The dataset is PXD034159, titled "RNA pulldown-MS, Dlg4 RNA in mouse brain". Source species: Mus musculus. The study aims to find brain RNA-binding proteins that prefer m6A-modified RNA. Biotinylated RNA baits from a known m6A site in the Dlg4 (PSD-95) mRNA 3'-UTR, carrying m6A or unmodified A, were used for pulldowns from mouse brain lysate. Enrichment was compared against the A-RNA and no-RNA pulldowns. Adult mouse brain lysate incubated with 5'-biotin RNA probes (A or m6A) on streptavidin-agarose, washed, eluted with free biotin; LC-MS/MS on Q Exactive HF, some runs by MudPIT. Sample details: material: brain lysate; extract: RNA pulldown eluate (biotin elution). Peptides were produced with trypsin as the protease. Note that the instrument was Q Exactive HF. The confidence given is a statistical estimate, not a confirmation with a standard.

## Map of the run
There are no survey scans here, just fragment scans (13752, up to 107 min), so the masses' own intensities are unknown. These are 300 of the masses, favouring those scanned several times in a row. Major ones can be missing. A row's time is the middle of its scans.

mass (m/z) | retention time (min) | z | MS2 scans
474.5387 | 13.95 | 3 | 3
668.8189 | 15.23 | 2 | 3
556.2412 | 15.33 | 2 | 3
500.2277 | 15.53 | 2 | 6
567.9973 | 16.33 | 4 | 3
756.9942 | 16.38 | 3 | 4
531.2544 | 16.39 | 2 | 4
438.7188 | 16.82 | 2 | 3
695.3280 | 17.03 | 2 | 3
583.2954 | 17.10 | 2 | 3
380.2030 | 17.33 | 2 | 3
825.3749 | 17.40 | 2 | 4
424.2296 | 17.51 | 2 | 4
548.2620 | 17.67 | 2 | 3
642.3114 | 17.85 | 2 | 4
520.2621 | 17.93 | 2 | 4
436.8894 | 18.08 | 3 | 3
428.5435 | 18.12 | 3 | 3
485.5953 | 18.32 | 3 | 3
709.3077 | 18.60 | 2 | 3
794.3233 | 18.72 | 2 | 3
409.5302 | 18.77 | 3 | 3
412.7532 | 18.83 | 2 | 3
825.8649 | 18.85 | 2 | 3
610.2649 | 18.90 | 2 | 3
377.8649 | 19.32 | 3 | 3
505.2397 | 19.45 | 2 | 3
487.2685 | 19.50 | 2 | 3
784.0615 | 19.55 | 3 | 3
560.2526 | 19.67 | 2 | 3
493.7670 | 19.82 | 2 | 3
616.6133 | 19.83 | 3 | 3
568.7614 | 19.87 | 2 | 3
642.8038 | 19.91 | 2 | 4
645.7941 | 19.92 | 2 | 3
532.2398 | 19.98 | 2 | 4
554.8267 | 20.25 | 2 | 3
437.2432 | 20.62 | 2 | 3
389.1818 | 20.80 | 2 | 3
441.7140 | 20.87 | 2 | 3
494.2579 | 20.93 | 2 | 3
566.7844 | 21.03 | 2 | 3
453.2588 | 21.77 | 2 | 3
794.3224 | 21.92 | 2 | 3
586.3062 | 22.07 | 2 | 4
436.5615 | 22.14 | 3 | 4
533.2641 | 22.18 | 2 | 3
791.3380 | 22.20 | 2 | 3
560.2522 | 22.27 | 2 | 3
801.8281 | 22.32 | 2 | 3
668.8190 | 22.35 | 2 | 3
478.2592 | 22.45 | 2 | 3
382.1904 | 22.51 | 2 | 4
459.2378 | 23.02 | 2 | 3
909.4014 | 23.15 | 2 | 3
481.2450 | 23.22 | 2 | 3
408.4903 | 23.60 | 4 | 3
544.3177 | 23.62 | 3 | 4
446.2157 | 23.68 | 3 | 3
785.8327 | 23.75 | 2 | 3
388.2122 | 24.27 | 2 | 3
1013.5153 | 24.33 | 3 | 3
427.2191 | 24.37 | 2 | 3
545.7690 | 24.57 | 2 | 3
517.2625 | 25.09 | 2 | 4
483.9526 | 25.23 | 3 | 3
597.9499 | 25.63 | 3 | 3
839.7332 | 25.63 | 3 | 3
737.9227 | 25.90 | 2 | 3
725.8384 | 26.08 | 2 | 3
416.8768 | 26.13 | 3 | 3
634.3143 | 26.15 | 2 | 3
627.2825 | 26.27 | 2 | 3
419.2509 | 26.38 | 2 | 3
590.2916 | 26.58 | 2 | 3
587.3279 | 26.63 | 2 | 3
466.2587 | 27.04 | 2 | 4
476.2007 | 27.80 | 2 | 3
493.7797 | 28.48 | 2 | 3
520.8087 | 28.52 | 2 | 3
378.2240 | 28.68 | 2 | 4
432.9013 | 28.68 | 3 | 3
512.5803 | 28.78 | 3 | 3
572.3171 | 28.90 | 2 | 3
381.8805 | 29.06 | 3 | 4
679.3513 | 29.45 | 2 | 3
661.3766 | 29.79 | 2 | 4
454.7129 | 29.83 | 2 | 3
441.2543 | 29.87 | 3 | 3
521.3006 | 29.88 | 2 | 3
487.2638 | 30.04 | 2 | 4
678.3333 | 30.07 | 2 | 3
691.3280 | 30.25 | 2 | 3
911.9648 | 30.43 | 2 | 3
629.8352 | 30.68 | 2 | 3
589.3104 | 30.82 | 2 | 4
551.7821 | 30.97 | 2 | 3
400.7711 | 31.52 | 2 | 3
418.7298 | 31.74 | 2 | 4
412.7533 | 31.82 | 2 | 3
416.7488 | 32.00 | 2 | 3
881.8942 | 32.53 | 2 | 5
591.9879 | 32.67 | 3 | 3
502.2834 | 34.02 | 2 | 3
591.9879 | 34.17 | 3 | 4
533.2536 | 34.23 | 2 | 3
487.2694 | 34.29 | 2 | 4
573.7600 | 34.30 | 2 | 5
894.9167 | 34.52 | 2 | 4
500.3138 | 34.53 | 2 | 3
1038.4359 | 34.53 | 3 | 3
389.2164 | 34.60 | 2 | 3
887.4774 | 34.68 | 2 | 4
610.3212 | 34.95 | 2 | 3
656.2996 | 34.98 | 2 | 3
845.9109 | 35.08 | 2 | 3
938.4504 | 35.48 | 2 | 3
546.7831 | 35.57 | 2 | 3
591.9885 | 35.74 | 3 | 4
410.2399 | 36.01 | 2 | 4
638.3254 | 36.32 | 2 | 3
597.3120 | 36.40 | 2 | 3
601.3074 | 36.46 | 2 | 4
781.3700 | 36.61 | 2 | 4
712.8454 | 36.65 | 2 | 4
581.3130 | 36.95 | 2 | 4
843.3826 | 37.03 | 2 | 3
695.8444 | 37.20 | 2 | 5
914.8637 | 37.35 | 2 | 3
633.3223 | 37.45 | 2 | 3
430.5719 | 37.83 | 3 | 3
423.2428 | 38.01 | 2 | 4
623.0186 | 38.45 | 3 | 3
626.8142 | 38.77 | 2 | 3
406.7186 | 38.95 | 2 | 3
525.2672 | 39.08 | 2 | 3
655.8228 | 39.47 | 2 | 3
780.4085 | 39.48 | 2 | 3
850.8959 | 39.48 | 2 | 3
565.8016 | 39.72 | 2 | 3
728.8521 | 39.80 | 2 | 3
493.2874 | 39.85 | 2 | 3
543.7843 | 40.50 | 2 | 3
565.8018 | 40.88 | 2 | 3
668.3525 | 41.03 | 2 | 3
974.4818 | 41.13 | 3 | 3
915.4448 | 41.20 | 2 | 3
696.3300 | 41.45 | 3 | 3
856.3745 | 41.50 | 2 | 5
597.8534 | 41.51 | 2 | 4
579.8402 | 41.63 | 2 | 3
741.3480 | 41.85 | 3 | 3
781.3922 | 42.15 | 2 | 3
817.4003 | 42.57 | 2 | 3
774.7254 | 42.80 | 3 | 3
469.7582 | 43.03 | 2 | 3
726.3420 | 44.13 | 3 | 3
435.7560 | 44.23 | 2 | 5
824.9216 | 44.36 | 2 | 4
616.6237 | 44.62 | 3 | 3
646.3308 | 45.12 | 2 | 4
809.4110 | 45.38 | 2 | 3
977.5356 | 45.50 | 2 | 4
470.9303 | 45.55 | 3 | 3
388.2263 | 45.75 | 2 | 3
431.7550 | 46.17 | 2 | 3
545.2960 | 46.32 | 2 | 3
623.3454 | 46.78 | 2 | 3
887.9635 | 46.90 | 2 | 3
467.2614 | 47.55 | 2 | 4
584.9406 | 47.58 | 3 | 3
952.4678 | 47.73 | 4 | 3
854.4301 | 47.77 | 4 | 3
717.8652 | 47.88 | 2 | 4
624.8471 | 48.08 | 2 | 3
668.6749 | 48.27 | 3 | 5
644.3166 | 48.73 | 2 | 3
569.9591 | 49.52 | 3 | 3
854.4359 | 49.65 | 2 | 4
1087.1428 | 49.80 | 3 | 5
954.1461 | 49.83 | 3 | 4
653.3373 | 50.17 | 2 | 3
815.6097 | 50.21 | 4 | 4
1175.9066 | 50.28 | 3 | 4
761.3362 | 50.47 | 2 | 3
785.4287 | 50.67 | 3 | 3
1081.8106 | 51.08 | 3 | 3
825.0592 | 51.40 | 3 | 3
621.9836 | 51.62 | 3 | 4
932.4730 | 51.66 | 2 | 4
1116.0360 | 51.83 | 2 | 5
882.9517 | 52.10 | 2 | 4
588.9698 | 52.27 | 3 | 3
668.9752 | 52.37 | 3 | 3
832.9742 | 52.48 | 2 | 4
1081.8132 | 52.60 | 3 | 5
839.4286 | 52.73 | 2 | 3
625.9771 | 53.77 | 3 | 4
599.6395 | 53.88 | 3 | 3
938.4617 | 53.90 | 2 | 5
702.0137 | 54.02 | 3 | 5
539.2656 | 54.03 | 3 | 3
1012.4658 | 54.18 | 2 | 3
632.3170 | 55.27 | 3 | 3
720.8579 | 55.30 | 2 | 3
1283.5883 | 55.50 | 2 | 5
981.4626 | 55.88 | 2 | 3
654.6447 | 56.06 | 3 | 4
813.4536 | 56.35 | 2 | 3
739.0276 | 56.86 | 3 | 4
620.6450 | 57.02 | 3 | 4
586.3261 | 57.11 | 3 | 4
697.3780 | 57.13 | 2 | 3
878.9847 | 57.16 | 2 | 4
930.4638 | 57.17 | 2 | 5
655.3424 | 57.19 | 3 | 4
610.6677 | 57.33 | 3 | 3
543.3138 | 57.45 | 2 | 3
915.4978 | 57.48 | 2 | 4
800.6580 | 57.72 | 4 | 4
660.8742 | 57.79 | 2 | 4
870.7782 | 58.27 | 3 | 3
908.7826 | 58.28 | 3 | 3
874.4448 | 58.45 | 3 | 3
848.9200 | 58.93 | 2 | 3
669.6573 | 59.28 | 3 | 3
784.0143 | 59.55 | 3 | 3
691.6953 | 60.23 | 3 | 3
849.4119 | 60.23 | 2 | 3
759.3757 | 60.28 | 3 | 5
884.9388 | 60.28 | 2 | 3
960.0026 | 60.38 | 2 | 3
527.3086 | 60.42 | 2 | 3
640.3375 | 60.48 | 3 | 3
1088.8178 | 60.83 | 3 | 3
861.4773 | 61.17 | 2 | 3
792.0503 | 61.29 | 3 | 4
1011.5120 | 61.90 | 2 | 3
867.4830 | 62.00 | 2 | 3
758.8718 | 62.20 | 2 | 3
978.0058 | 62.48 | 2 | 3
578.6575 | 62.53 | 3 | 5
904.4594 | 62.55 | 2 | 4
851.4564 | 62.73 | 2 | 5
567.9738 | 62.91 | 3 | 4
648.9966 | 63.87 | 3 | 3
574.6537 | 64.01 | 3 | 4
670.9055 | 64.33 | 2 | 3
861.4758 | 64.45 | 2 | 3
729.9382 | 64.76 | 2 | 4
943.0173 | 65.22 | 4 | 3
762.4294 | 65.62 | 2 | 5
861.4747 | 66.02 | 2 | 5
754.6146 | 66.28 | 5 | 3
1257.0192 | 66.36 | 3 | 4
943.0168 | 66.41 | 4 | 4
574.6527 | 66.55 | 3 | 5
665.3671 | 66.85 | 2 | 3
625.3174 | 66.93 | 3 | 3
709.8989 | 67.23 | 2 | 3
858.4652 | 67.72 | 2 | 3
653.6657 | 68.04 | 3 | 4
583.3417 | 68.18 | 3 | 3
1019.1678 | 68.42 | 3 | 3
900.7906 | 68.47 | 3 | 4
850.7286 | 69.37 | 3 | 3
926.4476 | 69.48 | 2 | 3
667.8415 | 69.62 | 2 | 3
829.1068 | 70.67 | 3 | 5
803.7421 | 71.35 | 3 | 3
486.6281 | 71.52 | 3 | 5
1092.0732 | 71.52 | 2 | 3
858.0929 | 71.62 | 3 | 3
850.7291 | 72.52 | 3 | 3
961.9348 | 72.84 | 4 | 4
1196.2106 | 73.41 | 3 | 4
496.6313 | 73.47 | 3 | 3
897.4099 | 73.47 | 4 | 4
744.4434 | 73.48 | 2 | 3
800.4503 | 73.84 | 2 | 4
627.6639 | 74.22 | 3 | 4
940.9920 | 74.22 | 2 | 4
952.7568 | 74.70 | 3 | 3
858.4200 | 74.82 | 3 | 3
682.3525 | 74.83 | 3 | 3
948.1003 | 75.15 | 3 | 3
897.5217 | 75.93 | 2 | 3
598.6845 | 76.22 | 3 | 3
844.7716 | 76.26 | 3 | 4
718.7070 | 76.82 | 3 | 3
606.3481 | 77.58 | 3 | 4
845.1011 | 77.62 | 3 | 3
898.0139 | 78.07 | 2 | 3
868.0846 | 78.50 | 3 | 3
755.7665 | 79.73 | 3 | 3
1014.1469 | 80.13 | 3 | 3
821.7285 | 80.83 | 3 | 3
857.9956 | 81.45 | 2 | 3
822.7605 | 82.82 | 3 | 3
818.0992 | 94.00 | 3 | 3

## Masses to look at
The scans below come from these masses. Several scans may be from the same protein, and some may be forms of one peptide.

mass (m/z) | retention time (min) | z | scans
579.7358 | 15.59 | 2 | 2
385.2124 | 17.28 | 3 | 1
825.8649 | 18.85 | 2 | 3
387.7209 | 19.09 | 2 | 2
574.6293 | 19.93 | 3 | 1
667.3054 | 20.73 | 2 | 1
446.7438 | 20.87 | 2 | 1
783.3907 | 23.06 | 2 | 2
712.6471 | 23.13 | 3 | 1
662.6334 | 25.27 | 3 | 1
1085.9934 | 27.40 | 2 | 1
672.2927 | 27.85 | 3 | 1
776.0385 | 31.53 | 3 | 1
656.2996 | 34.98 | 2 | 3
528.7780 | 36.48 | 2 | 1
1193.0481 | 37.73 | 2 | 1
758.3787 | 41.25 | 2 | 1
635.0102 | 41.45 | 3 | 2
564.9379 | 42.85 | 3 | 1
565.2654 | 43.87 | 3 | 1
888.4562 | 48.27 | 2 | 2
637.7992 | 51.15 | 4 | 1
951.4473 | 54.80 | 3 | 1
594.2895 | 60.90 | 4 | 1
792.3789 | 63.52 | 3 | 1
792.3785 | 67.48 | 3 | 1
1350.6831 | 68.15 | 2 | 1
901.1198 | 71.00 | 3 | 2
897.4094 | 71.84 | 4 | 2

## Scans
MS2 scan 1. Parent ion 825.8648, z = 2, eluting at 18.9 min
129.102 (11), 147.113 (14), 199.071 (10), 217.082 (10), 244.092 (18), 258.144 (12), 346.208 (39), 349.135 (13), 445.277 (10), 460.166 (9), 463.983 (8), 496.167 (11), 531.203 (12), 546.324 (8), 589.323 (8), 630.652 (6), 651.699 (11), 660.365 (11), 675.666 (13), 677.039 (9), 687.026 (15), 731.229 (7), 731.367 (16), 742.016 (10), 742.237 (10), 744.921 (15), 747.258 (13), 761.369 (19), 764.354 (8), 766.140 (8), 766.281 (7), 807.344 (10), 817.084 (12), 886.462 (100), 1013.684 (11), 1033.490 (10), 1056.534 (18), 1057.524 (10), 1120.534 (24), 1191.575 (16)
Ion assignments: 129.102 [y1-H2O], 147.113 [y1], 199.071 [b2-H2O], 217.082 [b2], 244.092 [internal DQ], 258.144 [y2-NH3], 346.208 [y3], 445.277 [y4], 460.166 [b4], 531.203 [b5], 546.324 [y5], 660.365 [y6], 747.258 [b7-H2O], 886.462 [y8], 1033.490 [y9], 1056.534 [y10-CH4SO], 1120.534 [y10], 1191.575 [y11]
Hits:
1) N[Deamidated]TDQASM[Oxidation]PENTVAQK (prob. 0.98)

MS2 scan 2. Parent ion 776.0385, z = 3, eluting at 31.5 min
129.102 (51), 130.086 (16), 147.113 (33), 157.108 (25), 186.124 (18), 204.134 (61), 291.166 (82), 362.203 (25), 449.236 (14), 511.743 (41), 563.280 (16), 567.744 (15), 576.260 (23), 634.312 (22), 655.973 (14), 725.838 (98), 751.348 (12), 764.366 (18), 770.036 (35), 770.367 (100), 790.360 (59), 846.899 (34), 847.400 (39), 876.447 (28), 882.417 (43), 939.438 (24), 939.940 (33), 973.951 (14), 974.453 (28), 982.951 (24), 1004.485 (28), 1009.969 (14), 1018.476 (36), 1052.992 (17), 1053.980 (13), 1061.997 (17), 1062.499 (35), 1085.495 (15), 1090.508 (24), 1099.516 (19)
Ion assignments: 129.102 [y1-H2O], 130.086 [y1-NH3], 147.113 [y1], 186.124 [y2-H2O], 204.134 [y2], 291.166 [y3], 362.203 [y4], 449.236 [y5], 511.743 [b8²⁺], 563.280 [y6], 567.744 [b9-NH3²⁺], 576.260 [b9²⁺], 634.312 [y7], 725.838 [b12²⁺], 751.348 [b6], 770.036 [p-H2O³⁺], 770.367 [p-NH3³⁺], 790.360 [b13²⁺], 846.899 [b14²⁺], 847.400 [b14²⁺ isotope], 876.447 [y9], 882.417 [b15²⁺], 939.438 [b16²⁺], 939.940 [b16²⁺ isotope], 973.951 [b17-H2O²⁺], 974.453 [y10-NH3], 982.951 [b17²⁺], 1009.969 [b18-NH3²⁺], 1018.476 [b18²⁺], 1052.992 [b19-H2O²⁺], 1061.997 [b19²⁺], 1062.499 [y11], 1085.495 [y20²⁺], 1090.508 [b20²⁺]
Hits:
1) RHAEQERDELADEIANSASGK (prob. 0.99)

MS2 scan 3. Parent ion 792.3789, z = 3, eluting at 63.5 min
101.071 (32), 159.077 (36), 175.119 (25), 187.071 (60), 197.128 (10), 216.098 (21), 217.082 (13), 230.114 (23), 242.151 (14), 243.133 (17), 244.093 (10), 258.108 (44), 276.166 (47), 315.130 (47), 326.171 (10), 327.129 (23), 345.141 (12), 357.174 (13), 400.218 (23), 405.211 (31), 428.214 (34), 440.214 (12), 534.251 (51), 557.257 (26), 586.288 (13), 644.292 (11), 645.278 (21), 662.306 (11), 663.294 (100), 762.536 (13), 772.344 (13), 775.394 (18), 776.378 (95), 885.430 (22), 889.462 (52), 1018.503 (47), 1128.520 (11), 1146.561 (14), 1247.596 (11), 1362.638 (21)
Ion assignments: 101.071 [Q immonium], 159.077 [a2], 175.119 [y1], 187.071 [b2], 216.098 [internal SQ], 217.082 [internal ES], 230.114 [a3], 242.151 [internal QL], 243.133 [internal LE], 244.093 [internal QD], 258.108 [b3], 276.166 [y2], 315.130 [b4], 327.129 [internal ESQ-H2O], 345.141 [internal ESQ], 357.174 [internal LQD], 400.218 [a5], 405.211 [y3], 428.214 [b5], 534.251 [y4], 557.257 [b6], 644.292 [b7], 645.278 [y5-H2O], 663.294 [y5], 772.344 [b8], 776.378 [y6], 885.430 [b9], 889.462 [y7], 1018.503 [y8], 1128.520 [b11], 1146.561 [y9], 1362.638 [y11]
Hits:
1) DAAGLESQLQDTQELLQ[Deamidated]EETR (prob. 0.90)

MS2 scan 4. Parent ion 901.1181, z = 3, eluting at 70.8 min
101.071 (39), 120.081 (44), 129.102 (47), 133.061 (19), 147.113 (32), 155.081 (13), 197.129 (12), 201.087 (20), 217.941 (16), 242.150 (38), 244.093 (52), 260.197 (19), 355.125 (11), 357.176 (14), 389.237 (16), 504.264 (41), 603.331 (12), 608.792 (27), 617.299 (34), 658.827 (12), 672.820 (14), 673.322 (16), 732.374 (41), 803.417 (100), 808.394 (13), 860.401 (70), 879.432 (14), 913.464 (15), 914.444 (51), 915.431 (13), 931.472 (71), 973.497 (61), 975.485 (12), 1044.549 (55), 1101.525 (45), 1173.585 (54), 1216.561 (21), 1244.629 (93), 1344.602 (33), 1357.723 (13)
Ion assignments: 101.071 [Q immonium], 129.102 [y1-H2O], 147.113 [y1], 201.087 [internal AE], 242.150 [internal LQ], 244.093 [internal QD], 260.197 [y2], 357.176 [internal DLQ], 389.237 [y3], 504.264 [y4], 603.331 [y5], 608.792 [b11²⁺], 672.820 [b12²⁺], 673.322 [b12²⁺ isotope], 732.374 [y6], 803.417 [y7], 860.401 [b8], 913.464 [y8-H2O], 914.444 [y8-NH3], 931.472 [y8], 973.497 [b9], 1044.549 [y9], 1101.525 [b10], 1173.585 [y10], 1216.561 [b11], 1244.629 [y11], 1344.602 [b12], 1357.723 [y12]
Hits:
1) KLDGETTDLQDQIAELQAQ[Deamidated]VDELK (prob. 0.99)

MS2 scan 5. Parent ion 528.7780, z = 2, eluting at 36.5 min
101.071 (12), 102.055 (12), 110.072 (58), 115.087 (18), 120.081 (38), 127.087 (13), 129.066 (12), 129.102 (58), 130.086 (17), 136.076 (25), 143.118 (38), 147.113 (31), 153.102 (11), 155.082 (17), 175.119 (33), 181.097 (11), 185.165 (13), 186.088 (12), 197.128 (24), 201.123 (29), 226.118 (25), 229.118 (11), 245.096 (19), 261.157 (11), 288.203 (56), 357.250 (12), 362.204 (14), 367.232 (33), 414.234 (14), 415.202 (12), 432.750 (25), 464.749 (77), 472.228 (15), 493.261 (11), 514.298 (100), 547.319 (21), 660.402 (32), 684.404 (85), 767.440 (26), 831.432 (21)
Ion assignments: 101.071 [a2], 102.055 [E immonium], 129.066 [b2], 175.119 [y1], 226.118 [b3], 288.203 [y2], 415.202 [internal PM[Oxidation]GL], 432.750 [y8-CH4SO²⁺], 464.749 [y8²⁺], 493.261 [y9²⁺], 514.298 [y4], 684.404 [y6], 767.440 [y7-CH4SO], 831.432 [y7]
Hits:
1) AGPM[Oxidation]GLPEIR (prob. 0.99)

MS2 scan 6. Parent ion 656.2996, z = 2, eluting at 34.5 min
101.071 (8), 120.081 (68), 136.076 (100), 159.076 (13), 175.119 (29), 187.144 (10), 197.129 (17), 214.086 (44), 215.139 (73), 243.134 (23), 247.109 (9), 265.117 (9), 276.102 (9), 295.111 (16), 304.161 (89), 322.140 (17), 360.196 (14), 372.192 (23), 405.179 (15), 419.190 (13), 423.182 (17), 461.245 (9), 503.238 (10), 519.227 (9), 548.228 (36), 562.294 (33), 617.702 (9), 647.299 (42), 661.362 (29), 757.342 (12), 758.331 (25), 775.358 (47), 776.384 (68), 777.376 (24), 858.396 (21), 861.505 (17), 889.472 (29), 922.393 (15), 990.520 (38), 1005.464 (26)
Ion assignments: 101.071 [Q immonium], 120.081 [F immonium], 175.119 [y1], 215.139 [a2], 243.134 [b2], 276.102 [internal M[Oxidation]Q], 295.111 [internal FM[Oxidation]], 304.161 [y2], 372.192 [b3-H2O], 419.190 [y3], 519.227 [b4-H2O], 548.228 [y4], 647.299 [y5], 757.342 [y6-H2O], 758.331 [y6-NH3], 775.358 [y6], 858.396 [y7-CH4SO], 922.393 [y7], 1005.464 [y8-CH4SO]
Hits:
1) EIFM[Oxidation]QVEDER (prob. 0.99)

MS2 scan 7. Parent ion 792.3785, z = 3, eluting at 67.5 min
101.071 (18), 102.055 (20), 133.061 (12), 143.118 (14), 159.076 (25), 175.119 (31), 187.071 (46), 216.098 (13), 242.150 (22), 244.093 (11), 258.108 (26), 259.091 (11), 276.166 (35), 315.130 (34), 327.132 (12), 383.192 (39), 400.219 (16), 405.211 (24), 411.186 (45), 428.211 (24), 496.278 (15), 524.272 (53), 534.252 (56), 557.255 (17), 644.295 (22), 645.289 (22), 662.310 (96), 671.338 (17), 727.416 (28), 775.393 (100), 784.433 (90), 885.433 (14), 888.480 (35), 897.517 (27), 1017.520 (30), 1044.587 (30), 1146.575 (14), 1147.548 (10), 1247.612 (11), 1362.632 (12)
The same precursor as scan 3, but 4 min later. A modification may sit on another residue here, which would move the fragments between the two sites. Shared peaks include scan 3's b6, b7, b9, y1, y2, y3, y4 and y11.
Ion assignments: 101.071 [Q immonium], 102.055 [E immonium], 159.076 [a2], 175.119 [y1], 187.071 [b2], 216.098 [internal SQ], 242.150 [internal QL], 244.093 [internal QD], 258.108 [b3], 259.091 [internal Q[Deamidated]E], 276.166 [y2], 315.130 [b4], 400.219 [a5], 405.211 [y3], 428.211 [b5], 534.252 [y4], 557.255 [b6], 644.295 [b7], 645.289 [y5-NH3], 662.310 [y5], 775.393 [y6], 885.433 [b9], 888.480 [y7], 1017.520 [y8], 1247.612 [y10], 1362.632 [y11]
Hits:
1) DAAGLESQLQDTQ[Deamidated]ELLQEETR (prob. 0.98)

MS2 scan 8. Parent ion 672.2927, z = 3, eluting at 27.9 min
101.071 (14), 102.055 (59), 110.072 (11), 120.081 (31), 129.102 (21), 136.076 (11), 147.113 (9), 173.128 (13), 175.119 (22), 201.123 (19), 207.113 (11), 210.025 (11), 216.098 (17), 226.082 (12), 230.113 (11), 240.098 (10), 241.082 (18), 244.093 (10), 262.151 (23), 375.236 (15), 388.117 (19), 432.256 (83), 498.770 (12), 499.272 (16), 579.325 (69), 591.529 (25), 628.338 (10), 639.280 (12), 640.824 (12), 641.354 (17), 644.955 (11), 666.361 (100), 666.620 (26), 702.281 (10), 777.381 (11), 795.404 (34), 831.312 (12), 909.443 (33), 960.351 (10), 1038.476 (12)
Ion assignments: 101.071 [a1], 102.055 [E immonium], 120.081 [F immonium], 173.128 [internal LS-CO], 175.119 [y1], 201.123 [internal LS], 216.098 [internal EN-CO], 226.082 [internal EN-H2O], 230.113 [a2], 240.098 [b2-H2O], 241.082 [b2-NH3], 244.093 [internal EN], 262.151 [y2], 375.236 [y3], 388.117 [b3-NH3], 432.256 [y4], 579.325 [y5], 666.361 [y6], 666.620 [p-NH3³⁺], 702.281 [b6-NH3], 777.381 [y7-H2O], 795.404 [y7], 831.312 [b7-NH3], 909.443 [y8], 960.351 [b8-NH3], 1038.476 [y9]
Hits:
1) QEM[Oxidation]GKEEEENESFGLSR (prob. 0.99)

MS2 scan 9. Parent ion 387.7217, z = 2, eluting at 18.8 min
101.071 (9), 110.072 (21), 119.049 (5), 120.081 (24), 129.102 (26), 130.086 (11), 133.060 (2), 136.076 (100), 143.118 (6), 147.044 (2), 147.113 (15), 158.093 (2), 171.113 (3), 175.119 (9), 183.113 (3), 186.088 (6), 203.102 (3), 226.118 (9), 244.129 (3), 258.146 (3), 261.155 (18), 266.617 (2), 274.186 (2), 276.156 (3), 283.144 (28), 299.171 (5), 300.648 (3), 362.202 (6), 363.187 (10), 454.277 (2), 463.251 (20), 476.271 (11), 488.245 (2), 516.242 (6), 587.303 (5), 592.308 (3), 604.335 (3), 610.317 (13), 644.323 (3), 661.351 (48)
Ion assignments: 101.071 [Q immonium], 129.102 [y1-H2O], 130.086 [y1-NH3], 143.118 [a2], 147.113 [y1], 171.113 [b2], 258.146 [y2-H2O], 276.156 [y2], 299.171 [b3], 363.187 [y3], 476.271 [y4], 587.303 [y5-NH3], 604.335 [y5], 610.317 [b6-H2O], 644.323 [y6-NH3], 661.351 [y6]
Hits:
1) IGQLSEK (prob. 0.99)

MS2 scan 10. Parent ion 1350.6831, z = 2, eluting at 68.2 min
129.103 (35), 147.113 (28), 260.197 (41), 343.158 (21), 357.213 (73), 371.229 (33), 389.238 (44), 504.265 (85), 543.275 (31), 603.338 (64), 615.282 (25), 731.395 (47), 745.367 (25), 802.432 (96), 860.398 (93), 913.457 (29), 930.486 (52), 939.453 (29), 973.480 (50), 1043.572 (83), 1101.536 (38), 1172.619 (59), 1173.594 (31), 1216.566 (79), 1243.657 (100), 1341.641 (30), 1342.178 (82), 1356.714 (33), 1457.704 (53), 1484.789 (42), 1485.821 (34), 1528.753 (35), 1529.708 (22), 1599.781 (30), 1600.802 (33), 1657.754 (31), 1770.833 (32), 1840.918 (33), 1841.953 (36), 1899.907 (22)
Against scan 4, the neutral mass is about 0.98 Da lighter. Recurring here: that scan's b9, b10, b11, y1, y2, y3, y4 and y5. Shifted by that mass: scan 4's y6 to 731.395, y7 to 802.432, y8 to 930.486, y9 to 1043.572, y10 to 1172.619.
Ion assignments: 129.103 [y1-H2O], 147.113 [y1], 260.197 [y2], 343.158 [internal QVD], 357.213 [b3], 371.229 [y3-H2O], 389.238 [y3], 504.265 [y4], 543.275 [b5], 603.338 [y5], 731.395 [y6], 745.367 [b7], 802.432 [y7], 860.398 [b8], 913.457 [y8-NH3], 930.486 [y8], 973.480 [b9], 1043.572 [y9], 1101.536 [b10], 1172.619 [y10], 1216.566 [b11], 1243.657 [y11], 1342.178 [p-NH3²⁺], 1356.714 [y12], 1457.704 [b13], 1484.789 [y13], 1528.753 [b14]
Hits:
1) KLDGETTDLQDQIAELQAQVDELK (prob. 0.99)

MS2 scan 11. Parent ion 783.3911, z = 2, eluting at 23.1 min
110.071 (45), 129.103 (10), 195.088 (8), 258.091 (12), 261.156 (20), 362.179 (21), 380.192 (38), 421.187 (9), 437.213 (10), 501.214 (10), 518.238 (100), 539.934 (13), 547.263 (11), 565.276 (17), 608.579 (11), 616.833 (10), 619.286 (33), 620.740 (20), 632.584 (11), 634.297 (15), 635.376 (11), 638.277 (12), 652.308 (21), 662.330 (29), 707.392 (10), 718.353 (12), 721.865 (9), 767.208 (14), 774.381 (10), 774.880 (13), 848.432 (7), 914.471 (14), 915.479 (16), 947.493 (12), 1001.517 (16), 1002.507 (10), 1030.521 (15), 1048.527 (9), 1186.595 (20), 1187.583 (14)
Ion assignments: 110.071 [H immonium], 129.103 [y1-H2O], 195.088 [internal HG], 258.091 [internal PC[Carbamidomethyl]], 261.156 [y2], 362.179 [b3-H2O], 380.192 [b3], 421.187 [y3], 437.213 [b4], 501.214 [y4-NH3], 518.238 [y4], 547.263 [b5-H2O], 565.276 [b5], 619.286 [y5], 634.297 [b6-H2O], 652.308 [b6], 662.330 [y12²⁺], 718.353 [y6], 774.381 [p-H2O²⁺], 774.880 [p-NH3²⁺], 848.432 [b8], 914.471 [y8], 915.479 [y8 isotope], 947.493 [b9], 1001.517 [y9], 1030.521 [b10-H2O], 1048.527 [b10], 1186.595 [y11]
Hits:
1) ELHGQSPVVTPC[Carbamidomethyl]NK (prob. 0.99)

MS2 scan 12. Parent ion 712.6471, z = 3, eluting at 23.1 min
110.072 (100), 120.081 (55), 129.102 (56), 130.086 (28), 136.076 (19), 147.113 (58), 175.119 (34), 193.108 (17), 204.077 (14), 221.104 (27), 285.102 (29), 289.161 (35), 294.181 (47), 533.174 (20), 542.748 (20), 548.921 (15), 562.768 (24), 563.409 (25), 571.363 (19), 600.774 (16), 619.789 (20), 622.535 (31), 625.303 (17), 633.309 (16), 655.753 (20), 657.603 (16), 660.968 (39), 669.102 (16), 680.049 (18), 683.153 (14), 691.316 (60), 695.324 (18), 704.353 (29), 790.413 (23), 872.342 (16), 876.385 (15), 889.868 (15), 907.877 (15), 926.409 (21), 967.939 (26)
Ion assignments: 110.072 [H immonium], 120.081 [F immonium], 129.102 [y1-H2O], 130.086 [y1-NH3], 147.113 [y1], 221.104 [b2-CH4SO], 285.102 [b2], 294.181 [y2], 633.309 [y10²⁺], 691.316 [p-CH4SO³⁺], 872.342 [b14²⁺], 926.409 [y15²⁺]
Hits:
1) HM[Oxidation]VNEEDENQDRETVFK (prob. 0.90)

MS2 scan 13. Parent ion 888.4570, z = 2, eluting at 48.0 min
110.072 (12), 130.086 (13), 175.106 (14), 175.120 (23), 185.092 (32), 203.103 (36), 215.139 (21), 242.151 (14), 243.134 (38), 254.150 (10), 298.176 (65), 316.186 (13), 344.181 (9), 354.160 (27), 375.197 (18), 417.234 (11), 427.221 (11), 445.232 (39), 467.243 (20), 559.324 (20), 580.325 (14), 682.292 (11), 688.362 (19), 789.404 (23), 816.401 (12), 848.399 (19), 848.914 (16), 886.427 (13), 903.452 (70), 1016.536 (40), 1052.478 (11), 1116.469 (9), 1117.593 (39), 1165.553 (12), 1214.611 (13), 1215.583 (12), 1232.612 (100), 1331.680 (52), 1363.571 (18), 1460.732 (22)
Ion assignments: 175.106 [a2], 175.120 [y1], 185.092 [b2-H2O], 203.103 [b2], 215.139 [internal TL], 243.134 [internal LQ[Deamidated]], 298.176 [b3-H2O], 316.186 [b3], 344.181 [internal TLQ[Deamidated]], 375.197 [y3], 417.234 [a4], 427.221 [b4-H2O], 445.232 [b4], 559.324 [y5], 688.362 [y6], 789.404 [y7], 886.427 [y8-NH3], 903.452 [y8], 1016.536 [y9], 1117.593 [y10], 1214.611 [y11-H2O], 1215.583 [y11-NH3], 1232.612 [y11], 1331.680 [y12], 1460.732 [y13]
Hits:
1) TTLQ[Deamidated]VDTLNTELAAER (prob. 0.99)

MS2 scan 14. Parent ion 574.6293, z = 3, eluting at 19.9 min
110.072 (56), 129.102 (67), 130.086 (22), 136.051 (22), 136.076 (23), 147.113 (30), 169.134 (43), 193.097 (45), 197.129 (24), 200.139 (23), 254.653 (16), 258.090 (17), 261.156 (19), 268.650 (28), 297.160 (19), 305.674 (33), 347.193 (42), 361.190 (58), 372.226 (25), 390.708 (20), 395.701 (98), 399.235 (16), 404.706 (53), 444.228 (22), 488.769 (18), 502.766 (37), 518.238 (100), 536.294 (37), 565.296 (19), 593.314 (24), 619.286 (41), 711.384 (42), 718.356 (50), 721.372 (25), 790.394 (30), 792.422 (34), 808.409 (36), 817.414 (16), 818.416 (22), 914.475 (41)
Compared with scan 11, this peptide measures about 156.10 Da heavier. Recurring here: that scan's y2, y4, y5, y6 and y8. Shifted by that mass: that scan's b3 to 536.294 (b4 here), b4 to 593.314 (b5 here), b5 to 721.372 (b6 here), b6 to 808.409 (b7 here).
Ion assignments: 110.072 [H immonium], 129.102 [y1-H2O], 130.086 [y1-NH3], 147.113 [y1], 169.134 [internal PV-CO], 197.129 [internal PV], 258.090 [internal PC[Carbamidomethyl]], 261.156 [y2], 268.650 [b4²⁺], 297.160 [b5²⁺], 361.190 [b6²⁺], 395.701 [b7-H2O²⁺], 399.235 [b3], 404.706 [b7²⁺], 444.228 [b8-H2O²⁺], 502.766 [b9²⁺], 518.238 [y4], 536.294 [b4], 593.314 [b5], 619.286 [y5], 718.356 [y6], 721.372 [b6], 790.394 [b7-H2O], 808.409 [b7], 914.475 [y8]
Hits:
1) RELHGQSPVVTPC[Carbamidomethyl]NK (prob. 0.99)

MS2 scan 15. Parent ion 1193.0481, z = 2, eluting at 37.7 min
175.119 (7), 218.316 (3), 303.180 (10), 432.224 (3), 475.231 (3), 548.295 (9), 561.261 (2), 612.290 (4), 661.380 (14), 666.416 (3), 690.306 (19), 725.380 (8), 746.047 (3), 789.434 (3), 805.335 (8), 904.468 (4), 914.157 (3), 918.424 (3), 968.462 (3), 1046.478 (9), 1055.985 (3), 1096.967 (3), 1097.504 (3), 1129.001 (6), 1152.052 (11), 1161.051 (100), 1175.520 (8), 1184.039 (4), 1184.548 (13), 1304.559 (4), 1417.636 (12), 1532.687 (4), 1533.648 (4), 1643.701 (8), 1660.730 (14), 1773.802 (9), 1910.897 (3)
Ion assignments: 175.119 [y1], 303.180 [y3], 432.224 [y4], 475.231 [b4], 548.295 [b5-CH4SO], 561.261 [y5], 612.290 [b5], 661.380 [b6-CH4SO], 690.306 [y6], 725.380 [b6], 789.434 [b7-CH4SO], 805.335 [y7], 904.468 [b8-CH4SO], 918.424 [y8], 968.462 [b8], 1046.478 [y9], 1097.504 [b19-NH3²⁺], 1129.001 [y19²⁺], 1161.051 [p-CH4SO²⁺], 1175.520 [y10], 1184.039 [p-H2O²⁺], 1184.548 [p-NH3²⁺], 1304.559 [y11], 1417.636 [y12], 1532.687 [y13], 1643.701 [y14-NH3], 1660.730 [y14], 1773.802 [y15], 1910.897 [y16]
Hits:
1) KM[Oxidation]QAHIQDLEEQLDEEEGAR (prob. 0.99)

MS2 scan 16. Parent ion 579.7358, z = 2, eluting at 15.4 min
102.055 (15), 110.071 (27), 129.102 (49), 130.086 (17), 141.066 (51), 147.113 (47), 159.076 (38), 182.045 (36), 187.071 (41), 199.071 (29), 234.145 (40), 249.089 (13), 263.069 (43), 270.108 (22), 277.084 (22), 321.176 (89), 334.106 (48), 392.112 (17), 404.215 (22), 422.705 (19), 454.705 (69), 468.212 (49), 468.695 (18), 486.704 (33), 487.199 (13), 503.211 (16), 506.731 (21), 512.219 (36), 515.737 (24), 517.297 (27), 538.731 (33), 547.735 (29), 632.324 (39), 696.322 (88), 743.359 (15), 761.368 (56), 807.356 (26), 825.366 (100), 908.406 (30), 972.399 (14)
Ion assignments: 102.055 [E immonium], 129.102 [y1-H2O], 130.086 [y1-NH3], 147.113 [y1], 159.076 [a2], 187.071 [b2], 234.145 [y2], 249.089 [internal M[Oxidation]E-CO], 263.069 [internal DM[Oxidation]], 270.108 [b3-CH4SO], 277.084 [internal M[Oxidation]E], 321.176 [y3], 334.106 [b3], 392.112 [internal DM[Oxidation]E], 404.215 [y4-CH4SO], 454.705 [y8-CH4SO²⁺], 468.212 [y4], 486.704 [y8²⁺], 517.297 [y5-CH4SO], 547.735 [p-CH4SO²⁺], 632.324 [y6-CH4SO], 696.322 [y6], 761.368 [y7-CH4SO], 807.356 [y7-H2O], 825.366 [y7], 908.406 [y8-CH4SO], 972.399 [y8]
Hits:
1) ADM[Oxidation]EDLM[Oxidation]SSK (prob. 0.99)

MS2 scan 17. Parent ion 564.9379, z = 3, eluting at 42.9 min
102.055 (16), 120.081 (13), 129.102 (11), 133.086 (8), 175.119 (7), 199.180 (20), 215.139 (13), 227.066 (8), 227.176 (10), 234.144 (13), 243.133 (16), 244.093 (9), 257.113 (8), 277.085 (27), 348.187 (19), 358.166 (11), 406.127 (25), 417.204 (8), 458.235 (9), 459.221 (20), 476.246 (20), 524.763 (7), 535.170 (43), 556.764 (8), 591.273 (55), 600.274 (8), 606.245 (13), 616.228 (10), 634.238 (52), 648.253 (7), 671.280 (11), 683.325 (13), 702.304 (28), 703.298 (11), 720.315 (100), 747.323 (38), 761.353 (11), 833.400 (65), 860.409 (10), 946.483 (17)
Ion assignments: 102.055 [E immonium], 129.102 [y1-H2O], 199.180 [internal LL-CO], 215.139 [internal LE-CO], 227.176 [internal LL], 234.144 [y2], 243.133 [internal LE], 244.093 [internal DQ], 277.085 [b2], 348.187 [y3], 406.127 [b3], 417.204 [y7²⁺], 458.235 [y4-H2O], 459.221 [y4-NH3], 476.246 [y4], 535.170 [b4], 591.273 [y5], 606.245 [a5], 616.228 [b5-H2O], 634.238 [b5], 683.325 [b6-CH4SO], 702.304 [y6-H2O], 720.315 [y6], 747.323 [b6], 833.400 [y7], 860.409 [b7], 946.483 [y8]
Hits:
1) M[Oxidation]EEEVLLLEDQNSK (prob. 0.99)

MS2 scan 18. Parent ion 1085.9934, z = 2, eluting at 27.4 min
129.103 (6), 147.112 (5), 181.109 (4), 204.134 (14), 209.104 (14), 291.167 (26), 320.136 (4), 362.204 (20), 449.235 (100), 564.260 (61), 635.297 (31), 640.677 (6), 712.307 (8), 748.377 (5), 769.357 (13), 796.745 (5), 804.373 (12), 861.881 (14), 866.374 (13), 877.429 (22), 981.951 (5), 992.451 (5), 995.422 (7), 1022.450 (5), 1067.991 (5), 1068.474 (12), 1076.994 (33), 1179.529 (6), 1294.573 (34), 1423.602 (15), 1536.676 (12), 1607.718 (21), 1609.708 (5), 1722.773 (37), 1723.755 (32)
Against scan 2, the neutral mass is about 155.12 Da lighter. The peaks in common include that scan's y1, y2, y3, y4 and y5. Moved by the same mass, divided by the ion's charge: scan 2's b16²⁺ to 861.881 (b15²⁺ here).
Ion assignments: 129.103 [y1-H2O], 147.112 [y1], 181.109 [a2], 204.134 [y2], 209.104 [b2], 291.167 [y3], 320.136 [b3-H2O], 362.204 [y4], 449.235 [y5], 564.260 [y6], 635.297 [y7], 712.307 [b12²⁺], 748.377 [y8], 804.373 [b14²⁺], 861.881 [b15²⁺], 866.374 [b7], 877.429 [y9], 981.951 [y18²⁺], 992.451 [y10], 995.422 [b8], 1076.994 [p-H2O²⁺], 1179.529 [b10], 1294.573 [b11], 1423.602 [b12], 1536.676 [b13], 1607.718 [b14], 1722.773 [b15]
Hits:
1) HAEQERDELADEIAN[Deamidated]SASGK (prob. 0.99)

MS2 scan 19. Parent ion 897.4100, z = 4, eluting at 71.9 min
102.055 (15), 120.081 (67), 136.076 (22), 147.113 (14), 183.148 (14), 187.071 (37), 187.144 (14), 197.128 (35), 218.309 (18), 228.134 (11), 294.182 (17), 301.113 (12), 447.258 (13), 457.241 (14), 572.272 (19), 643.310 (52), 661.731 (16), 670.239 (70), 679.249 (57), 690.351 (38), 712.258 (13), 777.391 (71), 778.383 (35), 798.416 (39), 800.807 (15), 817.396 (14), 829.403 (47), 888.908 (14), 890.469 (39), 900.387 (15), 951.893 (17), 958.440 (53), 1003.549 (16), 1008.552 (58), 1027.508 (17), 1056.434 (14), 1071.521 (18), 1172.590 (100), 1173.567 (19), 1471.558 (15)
Ion assignments: no ion series assigned
Hits: not identified
A peptide near this m/z would explain some peaks: HDSEQDNSDNNTIFVQGLGENVTIESVADYFK, 4+, precursor 897.16. Ions: 147.113 [y1], 294.182 [y2], 457.241 [y3], 572.272 [y4], 643.310 [y5], 712.258 [b6], 829.403 [y7], 1172.590 [y10]

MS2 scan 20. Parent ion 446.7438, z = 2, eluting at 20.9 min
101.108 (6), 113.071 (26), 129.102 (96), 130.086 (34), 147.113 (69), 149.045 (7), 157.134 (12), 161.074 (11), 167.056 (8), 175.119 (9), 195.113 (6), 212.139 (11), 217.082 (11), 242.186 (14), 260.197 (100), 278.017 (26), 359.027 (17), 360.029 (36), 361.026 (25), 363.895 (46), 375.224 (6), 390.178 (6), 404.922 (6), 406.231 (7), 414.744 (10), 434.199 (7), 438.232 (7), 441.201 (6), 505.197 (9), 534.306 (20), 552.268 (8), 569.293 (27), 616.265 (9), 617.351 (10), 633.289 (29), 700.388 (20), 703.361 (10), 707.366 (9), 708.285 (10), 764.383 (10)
Ion assignments: 101.108 [a1], 129.102 [y1-H2O], 130.086 [y1-NH3], 147.113 [y1], 212.139 [b2-CH4SO], 242.186 [y2-H2O], 260.197 [y2], 375.224 [y3], 414.744 [p-CH4SO²⁺], 438.232 [p-NH3²⁺], 505.197 [internal M[Oxidation]EID], 569.293 [b5-CH4SO], 616.265 [b5-NH3], 617.351 [y5], 633.289 [b5], 700.388 [y6-CH4SO], 764.383 [y6]
Hits:
1) KM[Oxidation]EIDLK (prob. 0.90)
2) KLEM[Oxidation]DLK (prob. 0.05)
Different peptides fit this precursor.

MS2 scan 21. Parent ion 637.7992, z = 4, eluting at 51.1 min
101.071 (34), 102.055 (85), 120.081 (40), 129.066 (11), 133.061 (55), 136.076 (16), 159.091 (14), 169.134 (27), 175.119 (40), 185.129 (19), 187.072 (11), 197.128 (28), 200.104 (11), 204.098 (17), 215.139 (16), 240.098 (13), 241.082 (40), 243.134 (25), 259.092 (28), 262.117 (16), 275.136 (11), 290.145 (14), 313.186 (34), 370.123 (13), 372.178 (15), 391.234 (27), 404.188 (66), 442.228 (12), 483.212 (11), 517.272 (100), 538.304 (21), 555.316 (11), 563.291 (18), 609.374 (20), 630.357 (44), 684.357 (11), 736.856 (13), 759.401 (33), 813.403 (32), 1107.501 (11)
Ion assignments: 101.071 [Q immonium], 102.055 [E immonium], 175.119 [y1], 185.129 [b2], 290.145 [y2], 313.186 [b3], 372.178 [internal LEE], 404.188 [y3], 442.228 [internal AQLE], 517.272 [y4], 555.316 [b5], 630.357 [y5], 684.357 [b6], 759.401 [y6], 813.403 [b7], 1107.501 [y9]
Hits:
1) IAQLEEELEEEQSNM[Oxidation]ELLNDR (prob. 0.99)

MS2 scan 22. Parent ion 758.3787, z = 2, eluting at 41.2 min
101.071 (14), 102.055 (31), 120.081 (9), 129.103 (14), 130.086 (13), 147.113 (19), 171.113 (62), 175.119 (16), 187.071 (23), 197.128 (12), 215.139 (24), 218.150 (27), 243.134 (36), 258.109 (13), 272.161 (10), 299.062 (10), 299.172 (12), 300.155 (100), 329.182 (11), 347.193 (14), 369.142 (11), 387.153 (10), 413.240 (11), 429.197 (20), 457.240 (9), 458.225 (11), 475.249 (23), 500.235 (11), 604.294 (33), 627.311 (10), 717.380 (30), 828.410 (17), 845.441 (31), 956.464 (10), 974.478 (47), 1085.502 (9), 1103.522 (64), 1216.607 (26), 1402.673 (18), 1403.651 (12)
Ion assignments: 101.071 [Q immonium], 102.055 [E immonium], 129.103 [y1-H2O], 130.086 [y1-NH3], 147.113 [y1], 171.113 [b2], 187.071 [internal GQ[Deamidated]], 215.139 [internal Q[Deamidated]L-CO], 218.150 [y2], 243.134 [internal Q[Deamidated]L], 258.109 [internal EQ], 272.161 [a3], 300.155 [b3], 329.182 [y3-H2O], 347.193 [y3], 369.142 [internal EEQ-H2O], 387.153 [internal EEQ], 413.240 [b4], 429.197 [internal GQ[Deamidated]LE], 457.240 [y4-H2O], 458.225 [y4-NH3], 475.249 [y4], 500.235 [internal LEEQ], 604.294 [y5], 717.380 [y6], 828.410 [y7-NH3], 845.441 [y7], 956.464 [y8-H2O], 974.478 [y8], 1085.502 [y9-H2O], 1103.522 [y9], 1216.607 [y10], 1402.673 [y12]
Hits:
1) IGQ[Deamidated]LEEQLEQEAK (prob. 0.99)

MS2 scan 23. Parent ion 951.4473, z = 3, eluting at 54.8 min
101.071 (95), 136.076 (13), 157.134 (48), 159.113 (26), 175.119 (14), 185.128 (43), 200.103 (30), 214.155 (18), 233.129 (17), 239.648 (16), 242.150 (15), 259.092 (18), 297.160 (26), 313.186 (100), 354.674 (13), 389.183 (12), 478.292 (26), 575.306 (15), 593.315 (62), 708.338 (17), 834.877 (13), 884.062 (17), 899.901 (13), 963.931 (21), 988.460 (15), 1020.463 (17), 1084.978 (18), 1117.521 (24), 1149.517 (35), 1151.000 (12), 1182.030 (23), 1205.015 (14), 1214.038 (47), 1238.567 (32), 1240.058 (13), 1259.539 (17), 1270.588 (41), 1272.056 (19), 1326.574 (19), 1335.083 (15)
Against scan 21, this peptide measures about 304.15 Da heavier. The peaks in common include that scan's b2, b3 and y1. Moved by the same mass: that scan's y3 to 708.338 (y5 here).
Ion assignments: 101.071 [Q immonium], 157.134 [a2], 175.119 [y1], 185.128 [b2], 200.103 [internal AQ], 214.155 [internal QL-CO], 239.648 [y3²⁺], 242.150 [internal QL], 259.092 [internal EE], 297.160 [y4²⁺], 313.186 [b3], 354.674 [y5²⁺], 478.292 [y3], 575.306 [y4-H2O], 593.315 [y4], 708.338 [y5], 834.877 [y13²⁺], 963.931 [y15²⁺], 1020.463 [y16²⁺], 1084.978 [y17²⁺], 1117.521 [y18-CH4SO²⁺], 1149.517 [y18²⁺], 1182.030 [y19-CH4SO²⁺], 1205.015 [y19-H2O²⁺], 1214.038 [y19²⁺], 1270.588 [y20²⁺]
Hits:
1) IAQLEEELEEEQSNM[Oxidation]ELLN[Deamidated]DRFR (prob. 0.99)

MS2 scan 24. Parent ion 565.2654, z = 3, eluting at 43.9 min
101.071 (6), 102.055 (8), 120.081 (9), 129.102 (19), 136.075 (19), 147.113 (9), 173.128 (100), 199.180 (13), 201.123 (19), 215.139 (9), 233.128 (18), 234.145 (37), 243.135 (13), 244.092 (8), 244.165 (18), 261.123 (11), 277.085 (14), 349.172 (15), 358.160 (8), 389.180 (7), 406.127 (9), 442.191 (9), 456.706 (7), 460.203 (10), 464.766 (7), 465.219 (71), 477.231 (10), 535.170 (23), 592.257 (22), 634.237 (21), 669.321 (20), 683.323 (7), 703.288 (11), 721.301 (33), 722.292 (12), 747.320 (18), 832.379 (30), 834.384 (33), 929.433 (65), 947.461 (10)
Relative to scan 17, this peptide measures about 0.98 Da heavier. The peaks in common include that scan's b2, b3, b4, b5, b6 and y2. Shifted by that mass: scan 17's y3 to 349.172, y4 to 477.231, y5 to 592.257, y6 to 721.301, y7 to 834.384.
Ion assignments: 101.071 [Q immonium], 102.055 [E immonium], 129.102 [y1-H2O], 147.113 [y1], 234.145 [y2], 277.085 [b2], 349.172 [y3], 358.160 [internal EEV], 406.127 [b3], 460.203 [y4-NH3], 477.231 [y4], 535.170 [b4], 592.257 [y5], 634.237 [b5], 683.323 [b6-CH4SO], 703.288 [y6-H2O], 721.301 [y6], 747.320 [b6], 834.384 [y7], 947.461 [y8]
Hits:
1) M[Oxidation]EEEVLLLEDQN[Deamidated]SK (prob. 0.99)

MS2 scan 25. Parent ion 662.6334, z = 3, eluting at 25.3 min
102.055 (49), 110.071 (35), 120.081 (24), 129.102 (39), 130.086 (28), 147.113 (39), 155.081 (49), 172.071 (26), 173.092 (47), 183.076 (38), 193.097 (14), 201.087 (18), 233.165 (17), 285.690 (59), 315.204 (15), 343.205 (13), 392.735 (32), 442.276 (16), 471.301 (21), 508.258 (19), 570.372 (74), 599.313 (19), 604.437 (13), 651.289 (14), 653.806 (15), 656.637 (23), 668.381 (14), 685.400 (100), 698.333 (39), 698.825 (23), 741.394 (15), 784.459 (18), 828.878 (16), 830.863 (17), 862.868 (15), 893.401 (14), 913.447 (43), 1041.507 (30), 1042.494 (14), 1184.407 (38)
Ion assignments: 102.055 [a1], 110.071 [H immonium], 120.081 [F immonium], 129.102 [y1-H2O], 130.086 [y1-NH3], 147.113 [y1], 173.092 [a2], 183.076 [b2-H2O], 201.087 [b2], 285.690 [y5²⁺], 315.204 [y3], 343.205 [y6²⁺], 392.735 [y7²⁺], 471.301 [y4], 570.372 [y5], 656.637 [p-H2O³⁺], 668.381 [y6-NH3], 685.400 [y6], 698.333 [y12²⁺], 784.459 [y7], 828.878 [y14²⁺], 893.401 [y15²⁺], 1184.407 [b10-H2O]
Hits:
1) EAENFHEDDDVDVRPAK (prob. 0.99)

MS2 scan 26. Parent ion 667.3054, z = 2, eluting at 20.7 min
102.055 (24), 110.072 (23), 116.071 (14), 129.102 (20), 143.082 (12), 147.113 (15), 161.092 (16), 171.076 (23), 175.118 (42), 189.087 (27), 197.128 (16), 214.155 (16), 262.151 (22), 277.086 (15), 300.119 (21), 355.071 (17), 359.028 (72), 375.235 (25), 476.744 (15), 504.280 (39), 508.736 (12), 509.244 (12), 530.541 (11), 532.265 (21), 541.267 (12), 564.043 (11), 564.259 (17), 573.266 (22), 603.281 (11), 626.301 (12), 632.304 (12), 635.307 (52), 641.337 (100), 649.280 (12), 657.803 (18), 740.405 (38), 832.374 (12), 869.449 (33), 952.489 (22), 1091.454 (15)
Ion assignments: 102.055 [E immonium], 110.072 [H immonium], 161.092 [a2], 171.076 [b2-H2O], 175.118 [y1], 189.087 [b2], 262.151 [y2], 277.086 [internal EM[Oxidation]], 300.119 [b3-H2O], 375.235 [y3], 504.280 [y4], 541.267 [y9-CH4SO²⁺], 564.259 [y9-H2O²⁺], 573.266 [y9²⁺], 635.307 [p-CH4SO²⁺], 641.337 [y5], 740.405 [y6], 869.449 [y7], 952.489 [y8-CH4SO]
Hits:
1) STEM[Oxidation]EVHELSR (prob. 0.99)

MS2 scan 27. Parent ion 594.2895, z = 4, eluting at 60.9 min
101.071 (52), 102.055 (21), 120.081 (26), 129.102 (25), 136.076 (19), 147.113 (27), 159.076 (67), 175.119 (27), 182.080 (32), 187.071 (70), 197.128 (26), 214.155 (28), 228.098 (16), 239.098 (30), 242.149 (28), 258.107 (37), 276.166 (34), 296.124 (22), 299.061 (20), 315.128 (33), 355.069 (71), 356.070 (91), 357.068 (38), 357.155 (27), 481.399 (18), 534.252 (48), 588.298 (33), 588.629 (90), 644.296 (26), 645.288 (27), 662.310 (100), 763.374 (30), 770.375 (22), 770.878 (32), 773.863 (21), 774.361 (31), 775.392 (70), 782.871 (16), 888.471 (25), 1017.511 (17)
Relative to scan 7, this peptide measures about 0.98 Da lighter. The peaks in common include that scan's b7, y1, y2, y4, y5, y6, y7 and y8.
Ion assignments: 101.071 [Q immonium], 102.055 [E immonium], 159.076 [a2], 175.119 [y1], 187.071 [b2], 242.149 [internal AGL], 258.107 [b3], 276.166 [y2], 315.128 [b4], 534.252 [y4], 644.296 [b7], 645.288 [y5-NH3], 662.310 [y5], 775.392 [y6], 888.471 [y7], 1017.511 [y8]
Hits:
1) DAAGLESQLQDTQELLQEETR (prob. 0.99)

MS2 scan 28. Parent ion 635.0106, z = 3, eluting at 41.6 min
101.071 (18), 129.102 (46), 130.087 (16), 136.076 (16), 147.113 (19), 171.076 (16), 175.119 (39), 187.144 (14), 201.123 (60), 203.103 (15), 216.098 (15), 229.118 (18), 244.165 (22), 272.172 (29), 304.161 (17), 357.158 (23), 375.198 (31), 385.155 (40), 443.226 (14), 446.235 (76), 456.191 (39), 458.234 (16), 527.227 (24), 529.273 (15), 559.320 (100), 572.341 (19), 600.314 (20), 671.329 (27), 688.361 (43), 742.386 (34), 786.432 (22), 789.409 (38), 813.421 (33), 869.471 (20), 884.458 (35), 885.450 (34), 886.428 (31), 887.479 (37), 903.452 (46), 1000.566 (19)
Relative to scan 13, this peptide measures about 127.11 Da heavier. The peaks in common include that scan's y1, y3, y5, y6, y7 and y8. Moved by the same mass: that scan's b4 to 572.341 (b5 here).
Ion assignments: 101.071 [Q immonium], 175.119 [y1], 203.103 [internal TT], 216.098 [internal NT], 304.161 [y2], 375.198 [y3], 443.226 [y8-H2O²⁺], 446.235 [y4], 559.320 [y5], 572.341 [b5], 671.329 [y6-NH3], 688.361 [y6], 786.432 [b7], 789.409 [y7], 869.471 [b8-H2O], 885.450 [y8-H2O], 886.428 [y8-NH3], 887.479 [b8], 903.452 [y8], 1000.566 [b9]
Hits:
1) KTTLQVDTLNTELAAER (prob. 0.99)

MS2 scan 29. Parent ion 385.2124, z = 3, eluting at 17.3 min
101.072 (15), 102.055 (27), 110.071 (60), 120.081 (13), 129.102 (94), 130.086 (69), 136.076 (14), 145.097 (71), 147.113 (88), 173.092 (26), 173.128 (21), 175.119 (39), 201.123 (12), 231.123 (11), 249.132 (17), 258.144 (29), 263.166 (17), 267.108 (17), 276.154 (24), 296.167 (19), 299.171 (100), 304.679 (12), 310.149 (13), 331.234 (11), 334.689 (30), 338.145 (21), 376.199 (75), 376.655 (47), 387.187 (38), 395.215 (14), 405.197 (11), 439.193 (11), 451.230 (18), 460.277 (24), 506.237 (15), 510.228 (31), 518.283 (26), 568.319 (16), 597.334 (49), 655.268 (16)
Ion assignments: 101.072 [Q immonium], 102.055 [E immonium], 110.071 [H immonium], 129.102 [y1-H2O], 130.086 [y1-NH3], 147.113 [y1], 249.132 [b2-NH3], 258.144 [y2-H2O], 276.154 [y2], 387.187 [y3-H2O], 405.197 [y3], 506.237 [b4-NH3], 518.283 [y4]
Hits:
1) KHQQ[Deamidated]LLEEK (prob. 0.50)
2) KHQ[Deamidated]QLLEEK (prob. 0.45)
These differ only in where the modification sits.

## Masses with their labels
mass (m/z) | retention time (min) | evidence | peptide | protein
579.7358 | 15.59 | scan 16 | ADM[Oxidation]EDLM[Oxidation]SSK | Myh10
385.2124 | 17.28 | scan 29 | KHQQ[Deamidated]LLEEK (site uncertain) | Myh10
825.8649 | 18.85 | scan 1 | N[Deamidated]TDQASM[Oxidation]PENTVAQK | Myh10
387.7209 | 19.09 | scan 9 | IGQLSEK | Nexn (or a close relative)
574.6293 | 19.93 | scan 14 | RELHGQSPVVTPC[Carbamidomethyl]NK | Cpsf6
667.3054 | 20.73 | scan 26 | STEM[Oxidation]EVHELSR | Phactr1
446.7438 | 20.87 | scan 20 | KM[Oxidation]EIDLK | Myh10
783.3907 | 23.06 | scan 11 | ELHGQSPVVTPC[Carbamidomethyl]NK | Cpsf6
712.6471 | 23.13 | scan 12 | HM[Oxidation]VNEEDENQDRETVFK | Nexn
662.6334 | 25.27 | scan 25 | EAENFHEDDDVDVRPAK | Nexn
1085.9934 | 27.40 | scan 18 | HAEQERDELADEIAN[Deamidated]SASGK | Myh10
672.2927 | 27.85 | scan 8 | QEM[Oxidation]GKEEEENESFGLSR | Nexn
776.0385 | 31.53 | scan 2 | RHAEQERDELADEIANSASGK | Myh10
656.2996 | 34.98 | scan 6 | EIFM[Oxidation]QVEDER | Myh10
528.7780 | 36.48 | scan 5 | AGPM[Oxidation]GLPEIR | Phactr1
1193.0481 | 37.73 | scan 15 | KM[Oxidation]QAHIQDLEEQLDEEEGAR | Myh10
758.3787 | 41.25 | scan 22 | IGQ[Deamidated]LEEQLEQEAK | Myh10
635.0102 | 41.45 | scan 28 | KTTLQVDTLNTELAAER | Myh10
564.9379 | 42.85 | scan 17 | M[Oxidation]EEEVLLLEDQNSK | Myh10
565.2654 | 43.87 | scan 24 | M[Oxidation]EEEVLLLEDQN[Deamidated]SK | Myh10
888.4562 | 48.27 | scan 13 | TTLQ[Deamidated]VDTLNTELAAER | Myh10
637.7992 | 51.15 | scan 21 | IAQLEEELEEEQSNM[Oxidation]ELLNDR | Myh10
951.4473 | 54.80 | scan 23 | IAQLEEELEEEQSNM[Oxidation]ELLN[Deamidated]DRFR | Myh10
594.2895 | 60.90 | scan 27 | DAAGLESQLQDTQELLQEETR | Myh10
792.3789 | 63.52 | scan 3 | DAAGLESQLQDTQELLQ[Deamidated]EETR | Myh10
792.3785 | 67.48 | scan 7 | DAAGLESQLQDTQ[Deamidated]ELLQEETR | Myh10
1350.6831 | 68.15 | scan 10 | KLDGETTDLQDQIAELQAQVDELK | Myh10
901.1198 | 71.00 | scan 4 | KLDGETTDLQDQIAELQAQ[Deamidated]VDELK | Myh10
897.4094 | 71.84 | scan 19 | unlabelled | -

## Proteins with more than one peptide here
- Scans 1, 2, 3, 4, 6, 7, 10, 13, 15, 16, 17, 18, 20, 21, 22, 23, 24, 27, 28 and 29: 16 peptides of Myosin-10 (Myh10, Q61879). These scans cover residues 366-380, 881-889, 947-966, 983-996, 1059-1082, 1309-1329, 1511-1520, 1621-1627, 1704-1724, 1738-1777, 1823-1835 and 1853-1862 of its 1976 residues.
- Scans 5 and 26: 2 peptides of Phosphatase and actin regulator 1 (Phactr1, Q2M3X8). These scans cover residues 354-363 and 562-572 of its 580 residues.
- Scans 8, 9, 12 and 25: 4 peptides of Nexilin (Nexn, Q7TPW1). These scans cover residues 218-234, 344-360, 386-392 and 416-432 of its 607 residues. 1 of the peptides could also come from a close relative.
- Scans 11 and 14: 2 peptides of Cleavage and polyadenylation specificity factor subunit 6 (Cpsf6, Q6NVF9). These scans cover residues 147-161 of its 551 residues.